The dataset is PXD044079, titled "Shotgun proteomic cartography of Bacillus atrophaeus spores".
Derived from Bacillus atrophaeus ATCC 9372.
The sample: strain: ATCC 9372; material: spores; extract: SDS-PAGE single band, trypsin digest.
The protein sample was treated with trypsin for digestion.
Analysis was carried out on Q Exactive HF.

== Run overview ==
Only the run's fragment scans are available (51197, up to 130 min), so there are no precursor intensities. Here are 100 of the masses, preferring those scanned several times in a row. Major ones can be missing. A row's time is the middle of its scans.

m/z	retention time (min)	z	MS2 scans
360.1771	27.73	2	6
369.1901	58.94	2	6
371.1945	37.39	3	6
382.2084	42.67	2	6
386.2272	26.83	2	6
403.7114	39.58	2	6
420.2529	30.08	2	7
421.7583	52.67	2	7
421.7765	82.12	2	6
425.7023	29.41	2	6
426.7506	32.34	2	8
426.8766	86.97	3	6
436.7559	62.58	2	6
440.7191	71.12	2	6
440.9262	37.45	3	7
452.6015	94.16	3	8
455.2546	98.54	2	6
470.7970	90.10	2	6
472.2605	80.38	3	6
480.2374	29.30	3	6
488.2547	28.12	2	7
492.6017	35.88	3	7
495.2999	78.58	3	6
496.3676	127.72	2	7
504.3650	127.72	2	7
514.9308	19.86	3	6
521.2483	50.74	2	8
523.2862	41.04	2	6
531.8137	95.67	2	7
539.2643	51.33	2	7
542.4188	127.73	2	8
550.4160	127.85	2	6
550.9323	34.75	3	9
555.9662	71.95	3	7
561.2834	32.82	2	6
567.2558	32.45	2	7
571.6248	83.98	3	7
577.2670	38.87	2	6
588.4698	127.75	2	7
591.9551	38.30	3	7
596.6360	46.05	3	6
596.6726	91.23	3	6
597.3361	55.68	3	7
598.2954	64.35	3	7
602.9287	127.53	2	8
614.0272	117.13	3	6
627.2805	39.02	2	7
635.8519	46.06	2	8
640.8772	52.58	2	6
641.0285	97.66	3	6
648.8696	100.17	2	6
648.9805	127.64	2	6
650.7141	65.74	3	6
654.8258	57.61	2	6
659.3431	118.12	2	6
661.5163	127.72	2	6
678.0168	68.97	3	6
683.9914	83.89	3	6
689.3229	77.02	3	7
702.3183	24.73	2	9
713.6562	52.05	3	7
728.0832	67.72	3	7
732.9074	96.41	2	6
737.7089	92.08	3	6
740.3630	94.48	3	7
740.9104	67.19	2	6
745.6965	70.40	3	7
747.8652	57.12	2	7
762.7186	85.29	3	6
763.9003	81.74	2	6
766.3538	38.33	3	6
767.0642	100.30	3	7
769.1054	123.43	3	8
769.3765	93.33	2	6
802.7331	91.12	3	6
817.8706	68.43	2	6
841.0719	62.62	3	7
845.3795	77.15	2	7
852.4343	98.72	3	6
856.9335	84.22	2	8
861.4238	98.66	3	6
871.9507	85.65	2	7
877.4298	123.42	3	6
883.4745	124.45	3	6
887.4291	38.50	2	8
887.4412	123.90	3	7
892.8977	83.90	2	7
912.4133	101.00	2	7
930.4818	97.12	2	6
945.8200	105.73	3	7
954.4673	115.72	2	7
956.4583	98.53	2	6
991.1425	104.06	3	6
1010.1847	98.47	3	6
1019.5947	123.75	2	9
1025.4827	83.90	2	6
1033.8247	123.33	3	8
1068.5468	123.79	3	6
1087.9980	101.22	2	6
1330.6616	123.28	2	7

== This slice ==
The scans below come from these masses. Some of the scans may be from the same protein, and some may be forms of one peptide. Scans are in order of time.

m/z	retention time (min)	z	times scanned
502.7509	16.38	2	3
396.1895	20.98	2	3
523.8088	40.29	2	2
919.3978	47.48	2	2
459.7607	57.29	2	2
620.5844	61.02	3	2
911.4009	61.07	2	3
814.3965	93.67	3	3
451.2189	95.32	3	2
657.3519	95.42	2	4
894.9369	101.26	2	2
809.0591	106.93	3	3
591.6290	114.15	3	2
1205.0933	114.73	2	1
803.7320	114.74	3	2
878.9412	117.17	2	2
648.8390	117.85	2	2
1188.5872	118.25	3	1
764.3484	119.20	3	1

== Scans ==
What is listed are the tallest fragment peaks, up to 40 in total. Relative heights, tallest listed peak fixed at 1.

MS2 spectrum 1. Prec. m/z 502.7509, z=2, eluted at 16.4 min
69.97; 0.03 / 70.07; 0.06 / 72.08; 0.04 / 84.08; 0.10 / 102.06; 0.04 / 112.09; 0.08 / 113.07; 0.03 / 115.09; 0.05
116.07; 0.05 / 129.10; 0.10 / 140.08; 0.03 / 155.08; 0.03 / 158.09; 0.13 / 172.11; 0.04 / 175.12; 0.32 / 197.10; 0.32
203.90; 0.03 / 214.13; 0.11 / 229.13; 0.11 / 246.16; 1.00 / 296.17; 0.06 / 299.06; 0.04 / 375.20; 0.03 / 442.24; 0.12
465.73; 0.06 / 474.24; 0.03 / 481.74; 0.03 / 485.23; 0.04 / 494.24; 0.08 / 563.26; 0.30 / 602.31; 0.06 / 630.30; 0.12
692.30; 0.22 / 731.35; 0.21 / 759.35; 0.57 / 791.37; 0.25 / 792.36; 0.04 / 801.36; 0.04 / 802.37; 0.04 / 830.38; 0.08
ID: GRVEGMEAR [0.99]
From: Elongation factor G (fusA, A0ABN3ZF15)
Fragment matches:
y1 +R 175.12
y2 +A 246.16
y3 +E 375.20
y5 +GM 563.26
y6 +E 692.30
y7 +V 791.37
y8^2 +R 474.24
b2 +GR 214.13
b4 +VE 442.24
b7 +GME 759.35
b8 +A 830.38
y1-NH3 158.09
y2-NH3 229.13
y8-NH3^2 465.73
b2-NH3 197.10
b3-NH3 296.17
a7 731.35
precursor-NH3^2 494.24
imm V 72.08
imm E 102.06
imm R-NH3 112.09

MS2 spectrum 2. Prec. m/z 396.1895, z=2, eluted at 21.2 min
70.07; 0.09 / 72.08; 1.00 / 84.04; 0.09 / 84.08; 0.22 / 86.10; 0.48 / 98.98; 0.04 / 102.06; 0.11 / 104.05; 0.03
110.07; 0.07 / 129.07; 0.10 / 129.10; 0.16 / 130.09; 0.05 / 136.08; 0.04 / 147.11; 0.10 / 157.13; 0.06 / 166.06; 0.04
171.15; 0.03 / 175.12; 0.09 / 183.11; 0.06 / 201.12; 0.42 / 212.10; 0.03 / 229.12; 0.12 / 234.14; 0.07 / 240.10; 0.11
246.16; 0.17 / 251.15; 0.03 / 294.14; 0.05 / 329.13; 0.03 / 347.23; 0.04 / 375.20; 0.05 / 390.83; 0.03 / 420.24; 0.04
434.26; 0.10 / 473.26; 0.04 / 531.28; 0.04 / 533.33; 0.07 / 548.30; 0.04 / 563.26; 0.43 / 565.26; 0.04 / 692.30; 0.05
Compared with scan 1, the neutral mass is about 213.12 Da lighter. Recurring here: that scan's y1, y2, y3, y5 and y6. Moved by the same mass: that scan's b4 to 229.12 (b2 here).
ID: VEGMEAR [0.99]
From: Elongation factor G (fusA, A0ABN3ZF15)
Fragment matches:
y1 +R 175.12
y2 +A 246.16
y3 +E 375.20
y5 +GM 563.26
y6 +E 692.30
b2 +VE 229.12
a2 201.12
imm V 72.08
imm E-H2O 84.04
imm E 102.06
imm M 104.05

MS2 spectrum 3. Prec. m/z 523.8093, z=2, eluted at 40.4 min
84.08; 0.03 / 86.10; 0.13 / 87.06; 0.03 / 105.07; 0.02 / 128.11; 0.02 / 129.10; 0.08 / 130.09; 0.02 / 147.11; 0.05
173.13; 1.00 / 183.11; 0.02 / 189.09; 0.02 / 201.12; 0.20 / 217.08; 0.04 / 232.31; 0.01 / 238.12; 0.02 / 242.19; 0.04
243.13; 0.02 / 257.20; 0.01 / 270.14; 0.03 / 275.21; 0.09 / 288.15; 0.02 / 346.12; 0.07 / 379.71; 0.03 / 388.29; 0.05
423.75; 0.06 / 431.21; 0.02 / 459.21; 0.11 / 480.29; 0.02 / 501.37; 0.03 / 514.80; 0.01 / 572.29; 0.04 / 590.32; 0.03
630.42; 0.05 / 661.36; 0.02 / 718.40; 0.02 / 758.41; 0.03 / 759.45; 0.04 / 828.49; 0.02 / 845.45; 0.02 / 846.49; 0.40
ID: SISEEIIKK [0.99]
From: Elongation factor G (fusA, A0ABN3ZF15)
Fragment matches:
y1 +K 147.11
y2 +K 275.21
y3 +I 388.29
y4 +I 501.37
y5 +E 630.42
y6 +E 759.45
y7 +S 846.49
y7^2 423.75
y8^2 +I 480.29
b2 +SI 201.12
b3 +S 288.15
y1-H2O 129.10
y1-NH3 130.09
y2-H2O 257.20
y7-H2O 828.49
b2-H2O 183.11
b3-H2O 270.14
a2 173.13
precursor-H2O^2 514.80
internal-SE-CO 189.09
internal-SE 217.08
internal-IK 242.19
internal-EI 243.13
internal-SEE 346.12
internal-ISEE 459.21
imm K-NH3 84.08
imm L/I 86.10
Another precursor seems to contribute: LSSPATLNSR/2 at m/z 523.29, with y5 590.32, y6 661.36, y7 758.41, y8 845.45

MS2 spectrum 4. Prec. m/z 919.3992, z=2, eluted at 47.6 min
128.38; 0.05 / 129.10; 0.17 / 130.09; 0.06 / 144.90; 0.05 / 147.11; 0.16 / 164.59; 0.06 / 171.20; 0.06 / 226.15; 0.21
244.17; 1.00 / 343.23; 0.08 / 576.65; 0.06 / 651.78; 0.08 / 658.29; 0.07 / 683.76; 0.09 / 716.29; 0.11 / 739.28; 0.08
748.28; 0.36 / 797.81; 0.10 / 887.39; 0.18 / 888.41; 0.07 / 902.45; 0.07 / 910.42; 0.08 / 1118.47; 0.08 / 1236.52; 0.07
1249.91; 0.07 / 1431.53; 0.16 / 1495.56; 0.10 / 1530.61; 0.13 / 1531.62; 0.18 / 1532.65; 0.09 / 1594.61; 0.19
ID: GTFTMHM[Oxidation]DHYEEVPK [0.60] or GTFTM[Oxidation]HMDHYEEVPK [0.30]
From: Elongation factor G (fusA, A0ABN3ZF15)
Fragment matches, taking the likeliest candidate:
y1 +K 147.11
y2 +P 244.17
y3 +V 343.23
y12 1532.65
b11^2 683.76
b12 +E 1495.56
b12^2 748.28
b13^2 +V 797.81
y1-H2O 129.10
y1-NH3 130.09
y2-H2O 226.15
b12-H2O^2 739.28
precursor-CH4SO^2 887.39

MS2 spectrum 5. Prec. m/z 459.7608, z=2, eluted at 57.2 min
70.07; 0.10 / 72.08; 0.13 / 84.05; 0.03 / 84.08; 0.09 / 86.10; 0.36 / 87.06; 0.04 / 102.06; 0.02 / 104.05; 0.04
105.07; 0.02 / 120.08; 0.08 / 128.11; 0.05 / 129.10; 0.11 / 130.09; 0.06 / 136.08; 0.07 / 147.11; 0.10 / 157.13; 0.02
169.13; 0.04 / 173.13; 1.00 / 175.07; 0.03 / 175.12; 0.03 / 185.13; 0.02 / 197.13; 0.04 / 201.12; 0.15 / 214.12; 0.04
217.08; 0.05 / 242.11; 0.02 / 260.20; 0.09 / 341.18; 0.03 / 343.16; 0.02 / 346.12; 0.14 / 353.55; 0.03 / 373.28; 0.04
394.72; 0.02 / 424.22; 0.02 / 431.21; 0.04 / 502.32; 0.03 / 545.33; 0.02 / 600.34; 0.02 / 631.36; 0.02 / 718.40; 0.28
Compared with scan 3, this peptide measures about 128.10 Da lighter. The peaks in common include that scan's b2 and y1. Shifted by that mass: that scan's y3 to 260.20 (y2 here), y4 to 373.28 (y3 here), y5 to 502.32 (y4 here), y6 to 631.36 (y5 here), y7 to 718.40 (y6 here).
ID: SISEEIIK [0.99]
From: Elongation factor G (fusA, A0ABN3ZF15)
Fragment matches:
y1 +K 147.11
y2 +I 260.20
y3 +I 373.28
y4 +E 502.32
y5 +E 631.36
y6 +S 718.40
b2 +SI 201.12
y1-H2O 129.10
y1-NH3 130.09
a2 173.13
internal-SE 217.08
internal-SEE 346.12
imm E-H2O 84.05
imm K-NH3 84.08
imm L/I 86.10
imm E 102.06

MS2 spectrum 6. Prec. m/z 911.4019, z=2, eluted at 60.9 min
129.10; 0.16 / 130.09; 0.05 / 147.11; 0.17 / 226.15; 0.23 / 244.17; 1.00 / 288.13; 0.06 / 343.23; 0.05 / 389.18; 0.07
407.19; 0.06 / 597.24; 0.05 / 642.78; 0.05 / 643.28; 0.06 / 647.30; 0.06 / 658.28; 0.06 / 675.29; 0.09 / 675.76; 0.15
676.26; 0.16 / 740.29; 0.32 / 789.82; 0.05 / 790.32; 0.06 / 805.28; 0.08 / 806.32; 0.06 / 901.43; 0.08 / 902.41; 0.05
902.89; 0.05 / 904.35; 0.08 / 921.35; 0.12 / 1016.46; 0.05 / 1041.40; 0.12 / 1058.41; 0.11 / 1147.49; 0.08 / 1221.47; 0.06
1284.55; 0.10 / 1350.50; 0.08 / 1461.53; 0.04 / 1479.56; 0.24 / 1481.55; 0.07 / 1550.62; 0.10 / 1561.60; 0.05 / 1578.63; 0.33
ID: GTFTMHMDHYEEVPK [0.99]
From: Elongation factor G (fusA, A0ABN3ZF15)
Fragment matches:
y1 +K 147.11
y2 +P 244.17
y3 +V 343.23
y7 901.43
y8 +D 1016.46
y9 +M 1147.49
y10 +H 1284.55
y10^2 642.78
b4 407.19
b6 +MH 675.29
b7 +M 806.32
b8 +D 921.35
b9 +H 1058.41
b10 +Y 1221.47
b11 +E 1350.50
b11^2 675.76
b12 +E 1479.56
b12^2 740.29
b13 +V 1578.63
b13^2 789.82
y1-H2O 129.10
y1-NH3 130.09
y2-H2O 226.15
b3-H2O 288.13
b4-H2O 389.18
b12-H2O 1461.53
a6 647.30
precursor-H2O^2 902.41
precursor-NH3^2 902.89
y10^2 13C 643.28
b11^2 13C 676.26
b13^2 13C 790.32

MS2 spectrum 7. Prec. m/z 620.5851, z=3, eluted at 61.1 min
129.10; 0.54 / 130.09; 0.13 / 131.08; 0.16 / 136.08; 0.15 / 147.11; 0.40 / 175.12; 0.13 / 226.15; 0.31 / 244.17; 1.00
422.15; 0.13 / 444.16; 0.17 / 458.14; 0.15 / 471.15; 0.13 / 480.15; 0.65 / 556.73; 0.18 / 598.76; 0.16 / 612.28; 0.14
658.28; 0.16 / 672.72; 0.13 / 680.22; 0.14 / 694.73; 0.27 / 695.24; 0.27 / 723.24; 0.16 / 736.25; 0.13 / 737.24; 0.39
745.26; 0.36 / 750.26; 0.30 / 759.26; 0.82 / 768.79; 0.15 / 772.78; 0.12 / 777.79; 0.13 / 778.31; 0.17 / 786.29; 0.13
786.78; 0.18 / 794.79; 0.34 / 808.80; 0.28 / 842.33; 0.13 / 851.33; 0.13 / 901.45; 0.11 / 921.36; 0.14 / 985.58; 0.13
Relative to scan 6, this peptide measures about 37.94 Da heavier. Recurring here: scan 6's b8, y1 and y2. Moved by the same mass, divided by the ion's charge: scan 6's b11^2 to 694.73, b12^2 to 759.26, b13^2 to 808.80.
ID: GTFTMHMDHYEEVPK and a calcium ion in place of two protons (+37.947 Da), position not fixed by the fragments [0.90]
From: Elongation factor G (fusA, A0ABN3ZF15)
Fragment matches:
y1 +K 147.11
y2 +P 244.17
y12^2 777.79
y13^2 +F 851.33
b8 921.36
b11^2 +HYE[Cation:Ca] 694.73
b12^2 +E 759.26
b13^2 +V 808.80
y1-H2O 129.10
y1-NH3 130.09
y2-H2O 226.15
y12-H2O^2 768.79
y13-H2O^2 842.33
b12-H2O^2 750.26
a2 131.08
imm Y 136.08
b11^2 13C 695.24

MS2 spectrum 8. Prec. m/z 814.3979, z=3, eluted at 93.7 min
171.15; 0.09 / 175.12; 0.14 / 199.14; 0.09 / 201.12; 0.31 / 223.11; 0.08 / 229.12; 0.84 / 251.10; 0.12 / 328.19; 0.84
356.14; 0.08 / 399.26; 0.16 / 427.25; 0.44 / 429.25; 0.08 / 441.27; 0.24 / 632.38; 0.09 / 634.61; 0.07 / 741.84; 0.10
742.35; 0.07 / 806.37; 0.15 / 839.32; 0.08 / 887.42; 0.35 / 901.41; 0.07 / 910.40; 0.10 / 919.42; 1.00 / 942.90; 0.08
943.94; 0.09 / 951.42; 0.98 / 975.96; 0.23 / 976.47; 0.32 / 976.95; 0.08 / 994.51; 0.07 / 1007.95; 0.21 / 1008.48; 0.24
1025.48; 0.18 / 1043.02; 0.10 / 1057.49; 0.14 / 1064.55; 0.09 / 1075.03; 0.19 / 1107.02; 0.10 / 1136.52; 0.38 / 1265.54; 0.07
ID: VEVVIPEEYM[Oxidation]GDIM[Oxidation]GDITSRR [0.90]
From: Elongation factor G (fusA, A0ABN3ZF15)
Fragment matches:
y1 +R 175.12
y5 632.38
y9 1064.55
y16^2 951.42
y17^2 +I 1007.95
y18^2 +V 1057.49
y19^2 +V 1107.02
b2 +VE 229.12
b3 +V 328.19
b4 +V 427.25
y16-CH4SO^2 919.42
y16-NH3^2 942.90
y17-CH4SO^2 975.96
y19-CH4SO^2 1075.03
a2 201.12
a4 399.26
internal-VV-CO 171.15
internal-VV 199.14
internal-PEE 356.14
internal-EVVI 441.27
y17-CH4SO^2 13C 976.47

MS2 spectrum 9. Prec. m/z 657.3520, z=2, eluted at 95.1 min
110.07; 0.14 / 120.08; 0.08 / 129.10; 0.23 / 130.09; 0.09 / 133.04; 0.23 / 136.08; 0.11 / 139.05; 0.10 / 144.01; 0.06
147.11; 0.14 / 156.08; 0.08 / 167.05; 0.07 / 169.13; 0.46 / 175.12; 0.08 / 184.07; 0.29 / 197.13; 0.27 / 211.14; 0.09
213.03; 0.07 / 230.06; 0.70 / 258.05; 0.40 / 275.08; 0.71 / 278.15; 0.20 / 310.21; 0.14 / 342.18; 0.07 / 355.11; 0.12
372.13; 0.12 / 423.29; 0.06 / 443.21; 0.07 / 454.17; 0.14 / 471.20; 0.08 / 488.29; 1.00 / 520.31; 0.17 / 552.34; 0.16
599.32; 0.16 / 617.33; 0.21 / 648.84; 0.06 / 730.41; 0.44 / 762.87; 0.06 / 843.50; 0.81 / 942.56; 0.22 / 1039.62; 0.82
ID: C[Carbamidomethyl]NPVLLEPIMK [0.99]
From: Elongation factor G (fusA, A0ABN3ZF15)
Fragment matches:
y1 +K 147.11
y2 +M 278.15
y4 +PI 488.29
y5 +E 617.33
y6 +L 730.41
y7 +L 843.50
y8 +V 942.56
y9 +P 1039.62
y9^2 520.31
b2 +C[Carbamidomethyl]N 275.08
b3 +P 372.13
b4 +V 471.20
y1-H2O 129.10
y1-NH3 130.09
y5-H2O 599.32
b2-NH3 258.05
b3-NH3 355.11
b4-NH3 454.17
a1 133.04
a4 443.21
precursor-NH3^2 648.84
internal-PV-CO 169.13
internal-PV 197.13
internal-PI 211.14
internal-PVL 310.21
internal-PIM 342.18
internal-PVLL 423.29
internal-PVLLE 552.34

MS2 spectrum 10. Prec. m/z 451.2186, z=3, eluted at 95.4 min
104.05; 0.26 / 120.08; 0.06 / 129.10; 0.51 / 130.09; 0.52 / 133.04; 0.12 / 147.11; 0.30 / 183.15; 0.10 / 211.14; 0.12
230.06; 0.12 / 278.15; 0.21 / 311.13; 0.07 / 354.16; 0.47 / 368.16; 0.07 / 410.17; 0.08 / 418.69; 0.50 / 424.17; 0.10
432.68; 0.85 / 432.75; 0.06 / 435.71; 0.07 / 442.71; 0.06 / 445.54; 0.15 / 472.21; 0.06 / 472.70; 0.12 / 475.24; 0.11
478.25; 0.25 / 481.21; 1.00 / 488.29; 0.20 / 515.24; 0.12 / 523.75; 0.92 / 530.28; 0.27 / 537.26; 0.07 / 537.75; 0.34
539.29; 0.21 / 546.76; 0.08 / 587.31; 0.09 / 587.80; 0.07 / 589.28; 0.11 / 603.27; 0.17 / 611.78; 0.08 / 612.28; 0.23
ID: C[Carbamidomethyl]NPVLLEPIMK with a calcium ion in place of two protons (+37.947 Da) (unlocalised) [0.40]
From: Elongation factor G (fusA, A0ABN3ZF15), if the peptide is right
Fragment matches:
y1 +K 147.11
y2 +M 278.15
y4 +PI 488.29
y9^2 539.29
y1-H2O 129.10
y1-NH3 130.09
y9-H2O^2 530.28
y10-H2O^2 587.31
y10-NH3^2 587.80
a1 133.04
precursor-NH3^3 445.54
imm M 104.05

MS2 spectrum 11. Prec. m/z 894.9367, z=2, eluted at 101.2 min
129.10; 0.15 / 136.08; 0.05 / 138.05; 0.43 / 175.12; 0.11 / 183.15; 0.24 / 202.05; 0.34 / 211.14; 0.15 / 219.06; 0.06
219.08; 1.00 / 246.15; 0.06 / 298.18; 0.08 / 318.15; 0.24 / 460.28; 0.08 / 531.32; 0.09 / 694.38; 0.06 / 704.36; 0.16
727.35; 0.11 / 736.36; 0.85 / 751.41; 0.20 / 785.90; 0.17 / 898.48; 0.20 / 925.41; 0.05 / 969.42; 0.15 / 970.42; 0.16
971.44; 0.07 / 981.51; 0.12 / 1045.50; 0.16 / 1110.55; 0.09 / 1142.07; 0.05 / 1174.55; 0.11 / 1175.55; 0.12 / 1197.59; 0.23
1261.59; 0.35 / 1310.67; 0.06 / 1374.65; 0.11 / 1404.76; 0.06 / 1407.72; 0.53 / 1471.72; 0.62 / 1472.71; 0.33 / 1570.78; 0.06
ID: AM[Oxidation]VPLSEM[Oxidation]FGYATALR [0.99]
From: Elongation factor G (fusA, A0ABN3ZF15)
Fragment matches:
y1 +R 175.12
y4 +TAL 460.28
y5 +A 531.32
y6 +Y 694.38
y7 +G 751.41
y8 +F 898.48
y9 +M[Oxidation] 1045.50
y10 +E 1174.55
y11 +S 1261.59
y12 +L 1374.65
y13 +P 1471.72
y13^2 736.36
y14 +V 1570.78
y14^2 785.90
b2 +AM[Oxidation] 219.08
b3 +V 318.15
y9-CH4SO 981.51
y10-CH4SO 1110.55
y11-CH4SO 1197.59
y12-CH4SO 1310.67
y13-CH4SO 1407.72
y13-CH4SO^2 704.36
y13-H2O^2 727.35
internal-PL-CO 183.15
internal-PL 211.14
internal-PLS 298.18
imm Y 136.08
y10 13C 1175.55

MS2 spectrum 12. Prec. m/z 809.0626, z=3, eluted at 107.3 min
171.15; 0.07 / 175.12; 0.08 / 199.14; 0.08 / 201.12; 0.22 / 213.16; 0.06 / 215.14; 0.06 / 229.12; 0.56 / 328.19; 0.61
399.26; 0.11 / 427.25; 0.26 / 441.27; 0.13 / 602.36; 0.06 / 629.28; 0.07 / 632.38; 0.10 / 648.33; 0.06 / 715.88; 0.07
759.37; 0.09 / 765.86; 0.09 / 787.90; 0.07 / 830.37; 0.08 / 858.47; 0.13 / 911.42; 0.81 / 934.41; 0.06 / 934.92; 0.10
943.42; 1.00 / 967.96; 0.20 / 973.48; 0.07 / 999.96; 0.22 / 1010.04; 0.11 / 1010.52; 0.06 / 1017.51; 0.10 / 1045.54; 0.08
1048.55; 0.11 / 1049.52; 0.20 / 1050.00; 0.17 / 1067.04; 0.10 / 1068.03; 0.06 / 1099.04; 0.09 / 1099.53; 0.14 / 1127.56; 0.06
Relative to scan 8, this peptide measures about 16.01 Da lighter. Recurring here: scan 8's b2, b3, b4, y1 and y5. Shifted by that mass, divided by the ion's charge: that scan's y9 to 1048.55, y16^2 to 943.42, y17^2 to 999.96, y19^2 to 1099.04.
ID: VEVVIPEEYM[Oxidation]GDIMGDITSRR [0.75] or VEVVIPEEYMGDIM[Oxidation]GDITSRR [0.10]
From: Elongation factor G (fusA, A0ABN3ZF15)
Fragment matches, taking the likeliest candidate:
y1 +R 175.12
y5 632.38
y9 1048.55
y13^2 765.86
y14^2 +E 830.37
y16^2 +PE 943.42
y17^2 +I 999.96
y19^2 +VV 1099.04
b2 +VE 229.12
b3 +V 328.19
b4 +V 427.25
y16-CH4SO^2 911.42
y16-H2O^2 934.41
y16-NH3^2 934.92
y17-CH4SO^2 967.96
y19-CH4SO^2 1067.04
a2 201.12
a4 399.26
internal-VV-CO 171.15
internal-VV 199.14
internal-VI 213.16
internal-IT 215.14
internal-EVVI 441.27

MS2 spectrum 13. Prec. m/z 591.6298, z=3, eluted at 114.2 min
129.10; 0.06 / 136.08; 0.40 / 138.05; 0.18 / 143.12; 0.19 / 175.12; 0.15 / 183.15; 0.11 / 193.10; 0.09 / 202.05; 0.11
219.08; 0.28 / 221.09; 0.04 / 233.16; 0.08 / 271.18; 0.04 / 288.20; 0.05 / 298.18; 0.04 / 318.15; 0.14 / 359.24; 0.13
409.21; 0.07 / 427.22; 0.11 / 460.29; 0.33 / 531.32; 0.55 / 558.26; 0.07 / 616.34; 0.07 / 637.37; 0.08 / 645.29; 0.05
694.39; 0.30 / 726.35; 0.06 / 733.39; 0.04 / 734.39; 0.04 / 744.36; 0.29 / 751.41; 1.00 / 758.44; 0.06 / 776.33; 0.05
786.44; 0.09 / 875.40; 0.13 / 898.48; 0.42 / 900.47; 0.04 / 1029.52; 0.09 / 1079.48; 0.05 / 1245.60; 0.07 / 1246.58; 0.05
Against scan 11, the neutral mass is about 15.99 Da lighter. Recurring here: that scan's b2, b3, y1, y4, y5, y6, y7 and y8. Moved by the same mass: that scan's y9 to 1029.52, y11 to 1245.60.
ID: AM[Oxidation]VPLSEMFGYATALR [0.99]
From: Elongation factor G (fusA, A0ABN3ZF15)
Fragment matches:
y1 +R 175.12
y2 +L 288.20
y3 +A 359.24
y4 +T 460.29
y5 +A 531.32
y6 +Y 694.39
y7 +G 751.41
y8 +F 898.48
y9 +M 1029.52
y11 +SE 1245.60
b2 +AM[Oxidation] 219.08
b3 +V 318.15
b7 744.36
b8 +M 875.40
b10 +FG 1079.48
y2-NH3 271.18
y7-H2O 733.39
y7-NH3 734.39
b7-H2O 726.35
internal-GY-CO 193.10
internal-GY 221.09
internal-PLS 298.18
internal-PLSE 427.22
internal-PLSEM 558.26
imm Y 136.08

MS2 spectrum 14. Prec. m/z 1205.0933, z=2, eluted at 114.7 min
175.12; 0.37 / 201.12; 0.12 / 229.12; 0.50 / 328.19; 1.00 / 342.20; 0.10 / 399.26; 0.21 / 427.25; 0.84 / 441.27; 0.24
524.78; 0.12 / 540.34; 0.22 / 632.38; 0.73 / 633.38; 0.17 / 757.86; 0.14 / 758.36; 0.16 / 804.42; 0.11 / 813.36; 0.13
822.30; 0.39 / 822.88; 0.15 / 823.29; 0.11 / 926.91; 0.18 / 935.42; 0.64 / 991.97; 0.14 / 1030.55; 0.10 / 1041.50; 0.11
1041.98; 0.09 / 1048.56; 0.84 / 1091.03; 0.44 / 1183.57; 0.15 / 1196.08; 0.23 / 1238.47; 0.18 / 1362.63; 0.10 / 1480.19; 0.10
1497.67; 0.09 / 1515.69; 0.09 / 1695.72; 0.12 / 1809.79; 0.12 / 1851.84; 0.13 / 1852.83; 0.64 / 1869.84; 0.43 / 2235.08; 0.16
Compared with scan 8, this peptide measures about 32.00 Da lighter. Recurring here: that scan's b2, b3, b4, y1 and y5. Moved by the same mass, divided by the ion's charge: that scan's y16^2 to 935.42, y17^2 to 991.97, y18^2 to 1041.50, y19^2 to 1091.03.
ID: VEVVIPEEYMGDIMGDITSRR [0.90]
From: Elongation factor G (fusA, A0ABN3ZF15)
Fragment matches:
y1 +R 175.12
y5 632.38
y7 +GD 804.42
y9 +IM 1048.56
y13^2 757.86
y16 +PEE 1869.84
y16^2 935.42
y17^2 +I 991.97
y18^2 +V 1041.50
y19^2 +V 1091.03
b2 +VE 229.12
b3 +V 328.19
b4 +V 427.25
b5 +I 540.34
b20 2235.08
y9-H2O 1030.55
y13-NH3 1497.67
y14-H2O^2 813.36
y16-H2O 1851.84
y16-NH3 1852.83
y16-NH3^2 926.91
a2 201.12
a4 399.26
precursor-H2O^2 1196.08
internal-EVVI 441.27
y13^2 13C 758.36

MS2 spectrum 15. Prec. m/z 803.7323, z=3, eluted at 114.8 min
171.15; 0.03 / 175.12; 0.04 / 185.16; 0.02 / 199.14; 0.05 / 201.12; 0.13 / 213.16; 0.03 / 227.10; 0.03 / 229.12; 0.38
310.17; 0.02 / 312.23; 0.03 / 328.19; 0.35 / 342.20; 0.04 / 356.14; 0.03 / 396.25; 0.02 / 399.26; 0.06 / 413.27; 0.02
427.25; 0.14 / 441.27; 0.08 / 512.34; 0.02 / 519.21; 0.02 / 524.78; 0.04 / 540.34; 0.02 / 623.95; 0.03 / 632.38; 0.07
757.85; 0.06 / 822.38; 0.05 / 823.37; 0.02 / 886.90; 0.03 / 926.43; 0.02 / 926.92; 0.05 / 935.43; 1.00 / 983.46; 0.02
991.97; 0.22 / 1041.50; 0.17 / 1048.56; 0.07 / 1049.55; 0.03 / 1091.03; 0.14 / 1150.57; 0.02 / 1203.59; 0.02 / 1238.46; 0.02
The same neutral mass as scan 14, at another charge and at about the same time. Shared peaks include that scan's y1, y5, y9, y13^2, y16^2, y17^2, y18^2 and y19^2.
ID: VEVVIPEEYMGDIMGDITSRR [0.99]
From: Elongation factor G (fusA, A0ABN3ZF15)
Fragment matches:
y1 +R 175.12
y5 632.38
y9 1048.56
y9^2 524.78
y13^2 757.85
y14^2 +E 822.38
y15^2 +E 886.90
y16^2 +P 935.43
y17^2 +I 991.97
y18^2 +V 1041.50
y19^2 +V 1091.03
b2 +VE 229.12
b3 +V 328.19
b4 +V 427.25
b5 +I 540.34
y11-NH3 1203.59
y16-H2O^2 926.43
y16-NH3^2 926.92
y17-NH3^2 983.46
b3-H2O 310.17
a2 201.12
a4 399.26
a5 512.34
internal-VV-CO 171.15
internal-VI-CO 185.16
internal-VV 199.14
internal-VI 213.16
internal-PE 227.10
internal-VVI 312.23
internal-PEE 356.14
internal-EVVI 441.27
internal-PEEY 519.21

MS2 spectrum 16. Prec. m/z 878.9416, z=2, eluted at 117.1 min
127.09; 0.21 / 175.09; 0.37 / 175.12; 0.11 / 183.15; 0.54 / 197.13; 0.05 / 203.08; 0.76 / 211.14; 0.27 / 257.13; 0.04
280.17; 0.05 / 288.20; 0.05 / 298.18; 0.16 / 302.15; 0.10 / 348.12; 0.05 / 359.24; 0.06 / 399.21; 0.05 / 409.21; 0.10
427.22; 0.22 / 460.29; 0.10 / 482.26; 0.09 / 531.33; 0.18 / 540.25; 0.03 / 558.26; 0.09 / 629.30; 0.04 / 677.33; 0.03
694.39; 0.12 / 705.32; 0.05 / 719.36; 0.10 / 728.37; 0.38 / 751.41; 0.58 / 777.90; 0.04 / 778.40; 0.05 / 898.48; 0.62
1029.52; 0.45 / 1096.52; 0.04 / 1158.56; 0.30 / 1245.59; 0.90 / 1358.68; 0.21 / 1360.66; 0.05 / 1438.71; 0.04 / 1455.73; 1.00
Against scan 13, the neutral mass is about 16.00 Da lighter. The peaks in common include scan 13's y3, y4, y5, y6, y7, y8, y9 and y11. Shifted by that mass: scan 13's b2 to 203.08, b3 to 302.15, b7 to 728.37.
ID: AMVPLSEMFGYATALR [0.99]
From: Elongation factor G (fusA, A0ABN3ZF15)
Fragment matches:
y1 +R 175.12
y2 +L 288.20
y3 +A 359.24
y4 +T 460.29
y5 +A 531.33
y6 +Y 694.39
y7 +G 751.41
y8 +F 898.48
y9 +M 1029.52
y10 +E 1158.56
y11 +S 1245.59
y12 +L 1358.68
y13 +P 1455.73
y14^2 +V 777.90
b2 +AM 203.08
b3 +V 302.15
b7 728.37
y13-NH3 1438.71
y13-H2O^2 719.36
a2 175.09
internal-PL-CO 183.15
internal-VP 197.13
internal-PL 211.14
internal-PLS-H2O 280.17
internal-PLS 298.18
internal-SEM 348.12
internal-PLSE 427.22
internal-PLSEM 558.26
internal-PLSEMF 705.32
y14^2 13C 778.40

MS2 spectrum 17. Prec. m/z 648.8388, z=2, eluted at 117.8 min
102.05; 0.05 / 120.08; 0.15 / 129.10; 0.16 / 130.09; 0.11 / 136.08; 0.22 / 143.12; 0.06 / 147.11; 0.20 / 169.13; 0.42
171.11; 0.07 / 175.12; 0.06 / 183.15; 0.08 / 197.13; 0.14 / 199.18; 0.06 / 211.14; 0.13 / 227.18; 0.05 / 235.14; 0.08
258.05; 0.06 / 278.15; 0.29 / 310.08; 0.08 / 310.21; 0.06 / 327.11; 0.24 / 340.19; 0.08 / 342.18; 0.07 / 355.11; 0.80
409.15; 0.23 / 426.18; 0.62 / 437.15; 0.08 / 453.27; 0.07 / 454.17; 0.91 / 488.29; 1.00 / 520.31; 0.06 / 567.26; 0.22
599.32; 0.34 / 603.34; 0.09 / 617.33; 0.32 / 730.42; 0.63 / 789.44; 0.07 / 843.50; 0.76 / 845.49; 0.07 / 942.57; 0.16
Against scan 9, the neutral mass is about 17.03 Da lighter. Shared peaks include that scan's y1, y2, y4, y5, y6, y7, y8 and y9^2. Moved by the same mass: scan 9's b2 to 258.05, b3 to 355.11, b4 to 454.17.
ID: C[Carbamidomethyl]N[Ammonia-loss]PVLLEPIMK [0.90]
From: Elongation factor G (fusA, A0ABN3ZF15)
Fragment matches:
y1 +K 147.11
y2 +M 278.15
y4 +PI 488.29
y5 +E 617.33
y6 +L 730.42
y7 +L 843.50
y8 +V 942.57
y9^2 +P 520.31
b2 +C[Carbamidomethyl]N[Ammonia-loss] 258.05
b3 +P 355.11
b4 +V 454.17
b5 +L 567.26
y1-H2O 129.10
y1-NH3 130.09
y5-H2O 599.32
b4-NH3 437.15
a3 327.11
a4 426.18
internal-PV-CO 169.13
internal-PI-CO 183.15
internal-PV 197.13
internal-LL-CO 199.18
internal-PI 211.14
internal-LL 227.18
internal-PVL 310.21
internal-LEP 340.19
internal-PIM 342.18
internal-LLEP 453.27
imm E 102.05

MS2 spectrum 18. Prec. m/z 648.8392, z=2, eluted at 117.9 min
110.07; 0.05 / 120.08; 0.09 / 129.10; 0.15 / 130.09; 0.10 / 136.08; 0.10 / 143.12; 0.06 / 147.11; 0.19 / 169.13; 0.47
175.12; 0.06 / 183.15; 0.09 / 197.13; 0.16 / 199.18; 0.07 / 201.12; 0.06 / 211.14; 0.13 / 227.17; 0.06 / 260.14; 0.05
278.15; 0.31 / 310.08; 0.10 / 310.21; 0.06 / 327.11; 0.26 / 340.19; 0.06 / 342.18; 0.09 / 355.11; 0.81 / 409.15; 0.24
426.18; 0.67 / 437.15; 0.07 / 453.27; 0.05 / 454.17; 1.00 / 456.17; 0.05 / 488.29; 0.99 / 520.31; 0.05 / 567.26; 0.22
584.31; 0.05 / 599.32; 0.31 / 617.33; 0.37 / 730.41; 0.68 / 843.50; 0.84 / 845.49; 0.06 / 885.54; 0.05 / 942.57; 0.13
Same precursor as scan 17 and at about the same time. The peaks in common include that scan's y1, y2, y4, y5, y6, y7, y8 and y9^2.
ID: C[Carbamidomethyl]N[Ammonia-loss]PVLLEPIMK [0.90]
From: Elongation factor G (fusA, A0ABN3ZF15)
Fragment matches:
y1 +K 147.11
y2 +M 278.15
y4 +PI 488.29
y5 +E 617.33
y6 +L 730.41
y7 +L 843.50
y8 +V 942.57
y9^2 +P 520.31
b3 +C[Carbamidomethyl]N[Ammonia-loss]P 355.11
b4 +V 454.17
b5 +L 567.26
y1-H2O 129.10
y1-NH3 130.09
y2-H2O 260.14
y5-H2O 599.32
b4-NH3 437.15
a3 327.11
a4 426.18
internal-PV-CO 169.13
internal-PI-CO 183.15
internal-PV 197.13
internal-LL-CO 199.18
internal-PI 211.14
internal-LL 227.17
internal-PVL 310.21
internal-LEP 340.19
internal-PIM 342.18
internal-LLEP 453.27

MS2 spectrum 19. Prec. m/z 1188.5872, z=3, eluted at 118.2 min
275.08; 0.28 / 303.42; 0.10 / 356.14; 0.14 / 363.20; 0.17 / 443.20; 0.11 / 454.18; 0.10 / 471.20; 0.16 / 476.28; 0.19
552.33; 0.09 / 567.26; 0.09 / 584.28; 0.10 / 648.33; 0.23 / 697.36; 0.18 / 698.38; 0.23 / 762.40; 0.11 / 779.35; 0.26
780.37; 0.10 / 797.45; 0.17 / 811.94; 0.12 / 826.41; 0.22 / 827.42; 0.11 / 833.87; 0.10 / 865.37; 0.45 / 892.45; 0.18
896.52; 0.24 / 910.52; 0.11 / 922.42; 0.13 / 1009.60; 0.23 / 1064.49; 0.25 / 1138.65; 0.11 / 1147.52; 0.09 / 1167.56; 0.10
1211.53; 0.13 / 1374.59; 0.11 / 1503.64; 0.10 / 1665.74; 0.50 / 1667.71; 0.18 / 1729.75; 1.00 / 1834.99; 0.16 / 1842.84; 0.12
ID: C[Carbamidomethyl]NPVLLEPIMKVEVVIPEEYM[Oxidation]GDIMGDITSR [0.99]
From: Elongation factor G (fusA, A0ABN3ZF15)
Fragment matches:
y3 +TSR 363.20
y4 +I 476.28
y6 +GD 648.33
y7 +M 779.35
y8 +I 892.45
y10 +GD 1064.49
y11 +M[Oxidation] 1211.53
y12 +Y 1374.59
y13 +E 1503.64
y15 +PE 1729.75
y15^2 865.37
y16 +I 1842.84
b2 +C[Carbamidomethyl]N 275.08
b4 +PV 471.20
b5 +L 584.28
b6 +L 697.36
b7 +E 826.41
b10 +PIM 1167.56
b13^2 +KVE 762.40
b14^2 +V 811.94
b16 +VI 1834.99
y15-CH4SO 1665.74
b4-NH3 454.18
b5-NH3 567.26
a4 443.20
internal-PEE 356.14
internal-PVLLE 552.33

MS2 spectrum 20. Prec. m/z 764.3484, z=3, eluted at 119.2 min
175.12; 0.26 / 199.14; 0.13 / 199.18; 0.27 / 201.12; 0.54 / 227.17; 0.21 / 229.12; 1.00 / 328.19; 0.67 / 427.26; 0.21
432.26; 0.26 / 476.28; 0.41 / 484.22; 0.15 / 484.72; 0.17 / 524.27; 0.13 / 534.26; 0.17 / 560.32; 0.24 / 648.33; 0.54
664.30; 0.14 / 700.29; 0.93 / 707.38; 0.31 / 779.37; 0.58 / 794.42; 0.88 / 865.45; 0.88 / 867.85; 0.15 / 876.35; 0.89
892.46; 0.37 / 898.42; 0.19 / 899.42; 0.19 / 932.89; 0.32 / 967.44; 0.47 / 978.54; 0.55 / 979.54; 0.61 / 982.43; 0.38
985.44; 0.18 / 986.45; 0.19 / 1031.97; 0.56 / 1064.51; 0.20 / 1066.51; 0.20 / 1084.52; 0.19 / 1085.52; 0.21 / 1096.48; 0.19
Compared with scan 14, the neutral mass is about 118.15 Da lighter. The peaks in common include that scan's b2, b3, b4 and y1. Shifted by that mass, divided by the ion's charge: scan 14's y16^2 to 876.35 (y15^2 here), y17^2 to 932.89 (y16^2 here), y18^2 to 982.43 (y17^2 here), y19^2 to 1031.97 (y18^2 here).
ID: VEVVIPEEYMGDIMGDITSR, carrying a potassium ion in place of a proton (+37.956 Da) at an undetermined site [0.90]
From: Elongation factor G (fusA, A0ABN3ZF15)
Fragment matches:
y1 +R 175.12
y4 +ITS 476.28
y6 +GD 648.33
y7 +M 779.37
y8 +I 892.46
y10 +GD 1064.51
y15^2 876.35
y16^2 +I 932.89
y17^2 +V 982.43
y18^2 +V 1031.97
b2 +VE 229.12
b3 +V 328.19
b4 +V 427.26
y15-NH3^2 867.85
a2 201.12
internal-VV 199.14

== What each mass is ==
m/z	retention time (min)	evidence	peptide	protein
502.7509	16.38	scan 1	GRVEGMEAR	fusA
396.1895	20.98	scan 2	VEGMEAR	fusA
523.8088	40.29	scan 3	SISEEIIKK	fusA
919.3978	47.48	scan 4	GTFTMHM[Oxidation]DHYEEVPK (site uncertain)	fusA
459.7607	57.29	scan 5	SISEEIIK	fusA
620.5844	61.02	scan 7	GTFTMHMDHYEEVPK and a calcium ion in place of two protons (+37.947 Da), position not fixed by the fragments	fusA
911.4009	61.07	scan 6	GTFTMHMDHYEEVPK	fusA
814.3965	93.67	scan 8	VEVVIPEEYM[Oxidation]GDIM[Oxidation]GDITSRR	fusA
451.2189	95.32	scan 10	C[Carbamidomethyl]NPVLLEPIMK with a calcium ion in place of two protons (+37.947 Da); the site is not settled (only a guess)	fusA, if the peptide is right
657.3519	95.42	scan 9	C[Carbamidomethyl]NPVLLEPIMK	fusA
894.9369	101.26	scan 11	AM[Oxidation]VPLSEM[Oxidation]FGYATALR	fusA
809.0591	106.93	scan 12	VEVVIPEEYM[Oxidation]GDIMGDITSRR (site uncertain)	fusA
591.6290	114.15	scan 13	AM[Oxidation]VPLSEMFGYATALR	fusA
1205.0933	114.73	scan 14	VEVVIPEEYMGDIMGDITSRR	fusA
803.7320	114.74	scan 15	VEVVIPEEYMGDIMGDITSRR	fusA
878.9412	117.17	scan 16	AMVPLSEMFGYATALR	fusA
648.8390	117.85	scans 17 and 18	C[Carbamidomethyl]N[Ammonia-loss]PVLLEPIMK	fusA
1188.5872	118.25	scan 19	C[Carbamidomethyl]NPVLLEPIMKVEVVIPEEYM[Oxidation]GDIMGDITSR	fusA
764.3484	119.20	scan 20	VEVVIPEEYMGDIMGDITSR + a potassium ion in place of a proton (+37.956 Da) (site open)	fusA

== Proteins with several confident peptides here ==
- Scans 1, 2, 3, 4, 5, 6, 7, 8, 9, 11, 12, 13, 14, 15, 16, 17, 18, 19 and 20: 10 peptides of Elongation factor G (fusA, A0ABN3ZF15). These scans cover residues 595-635, 643-658 and 665-688 of its 692 residues. Scan 10 may belong here too.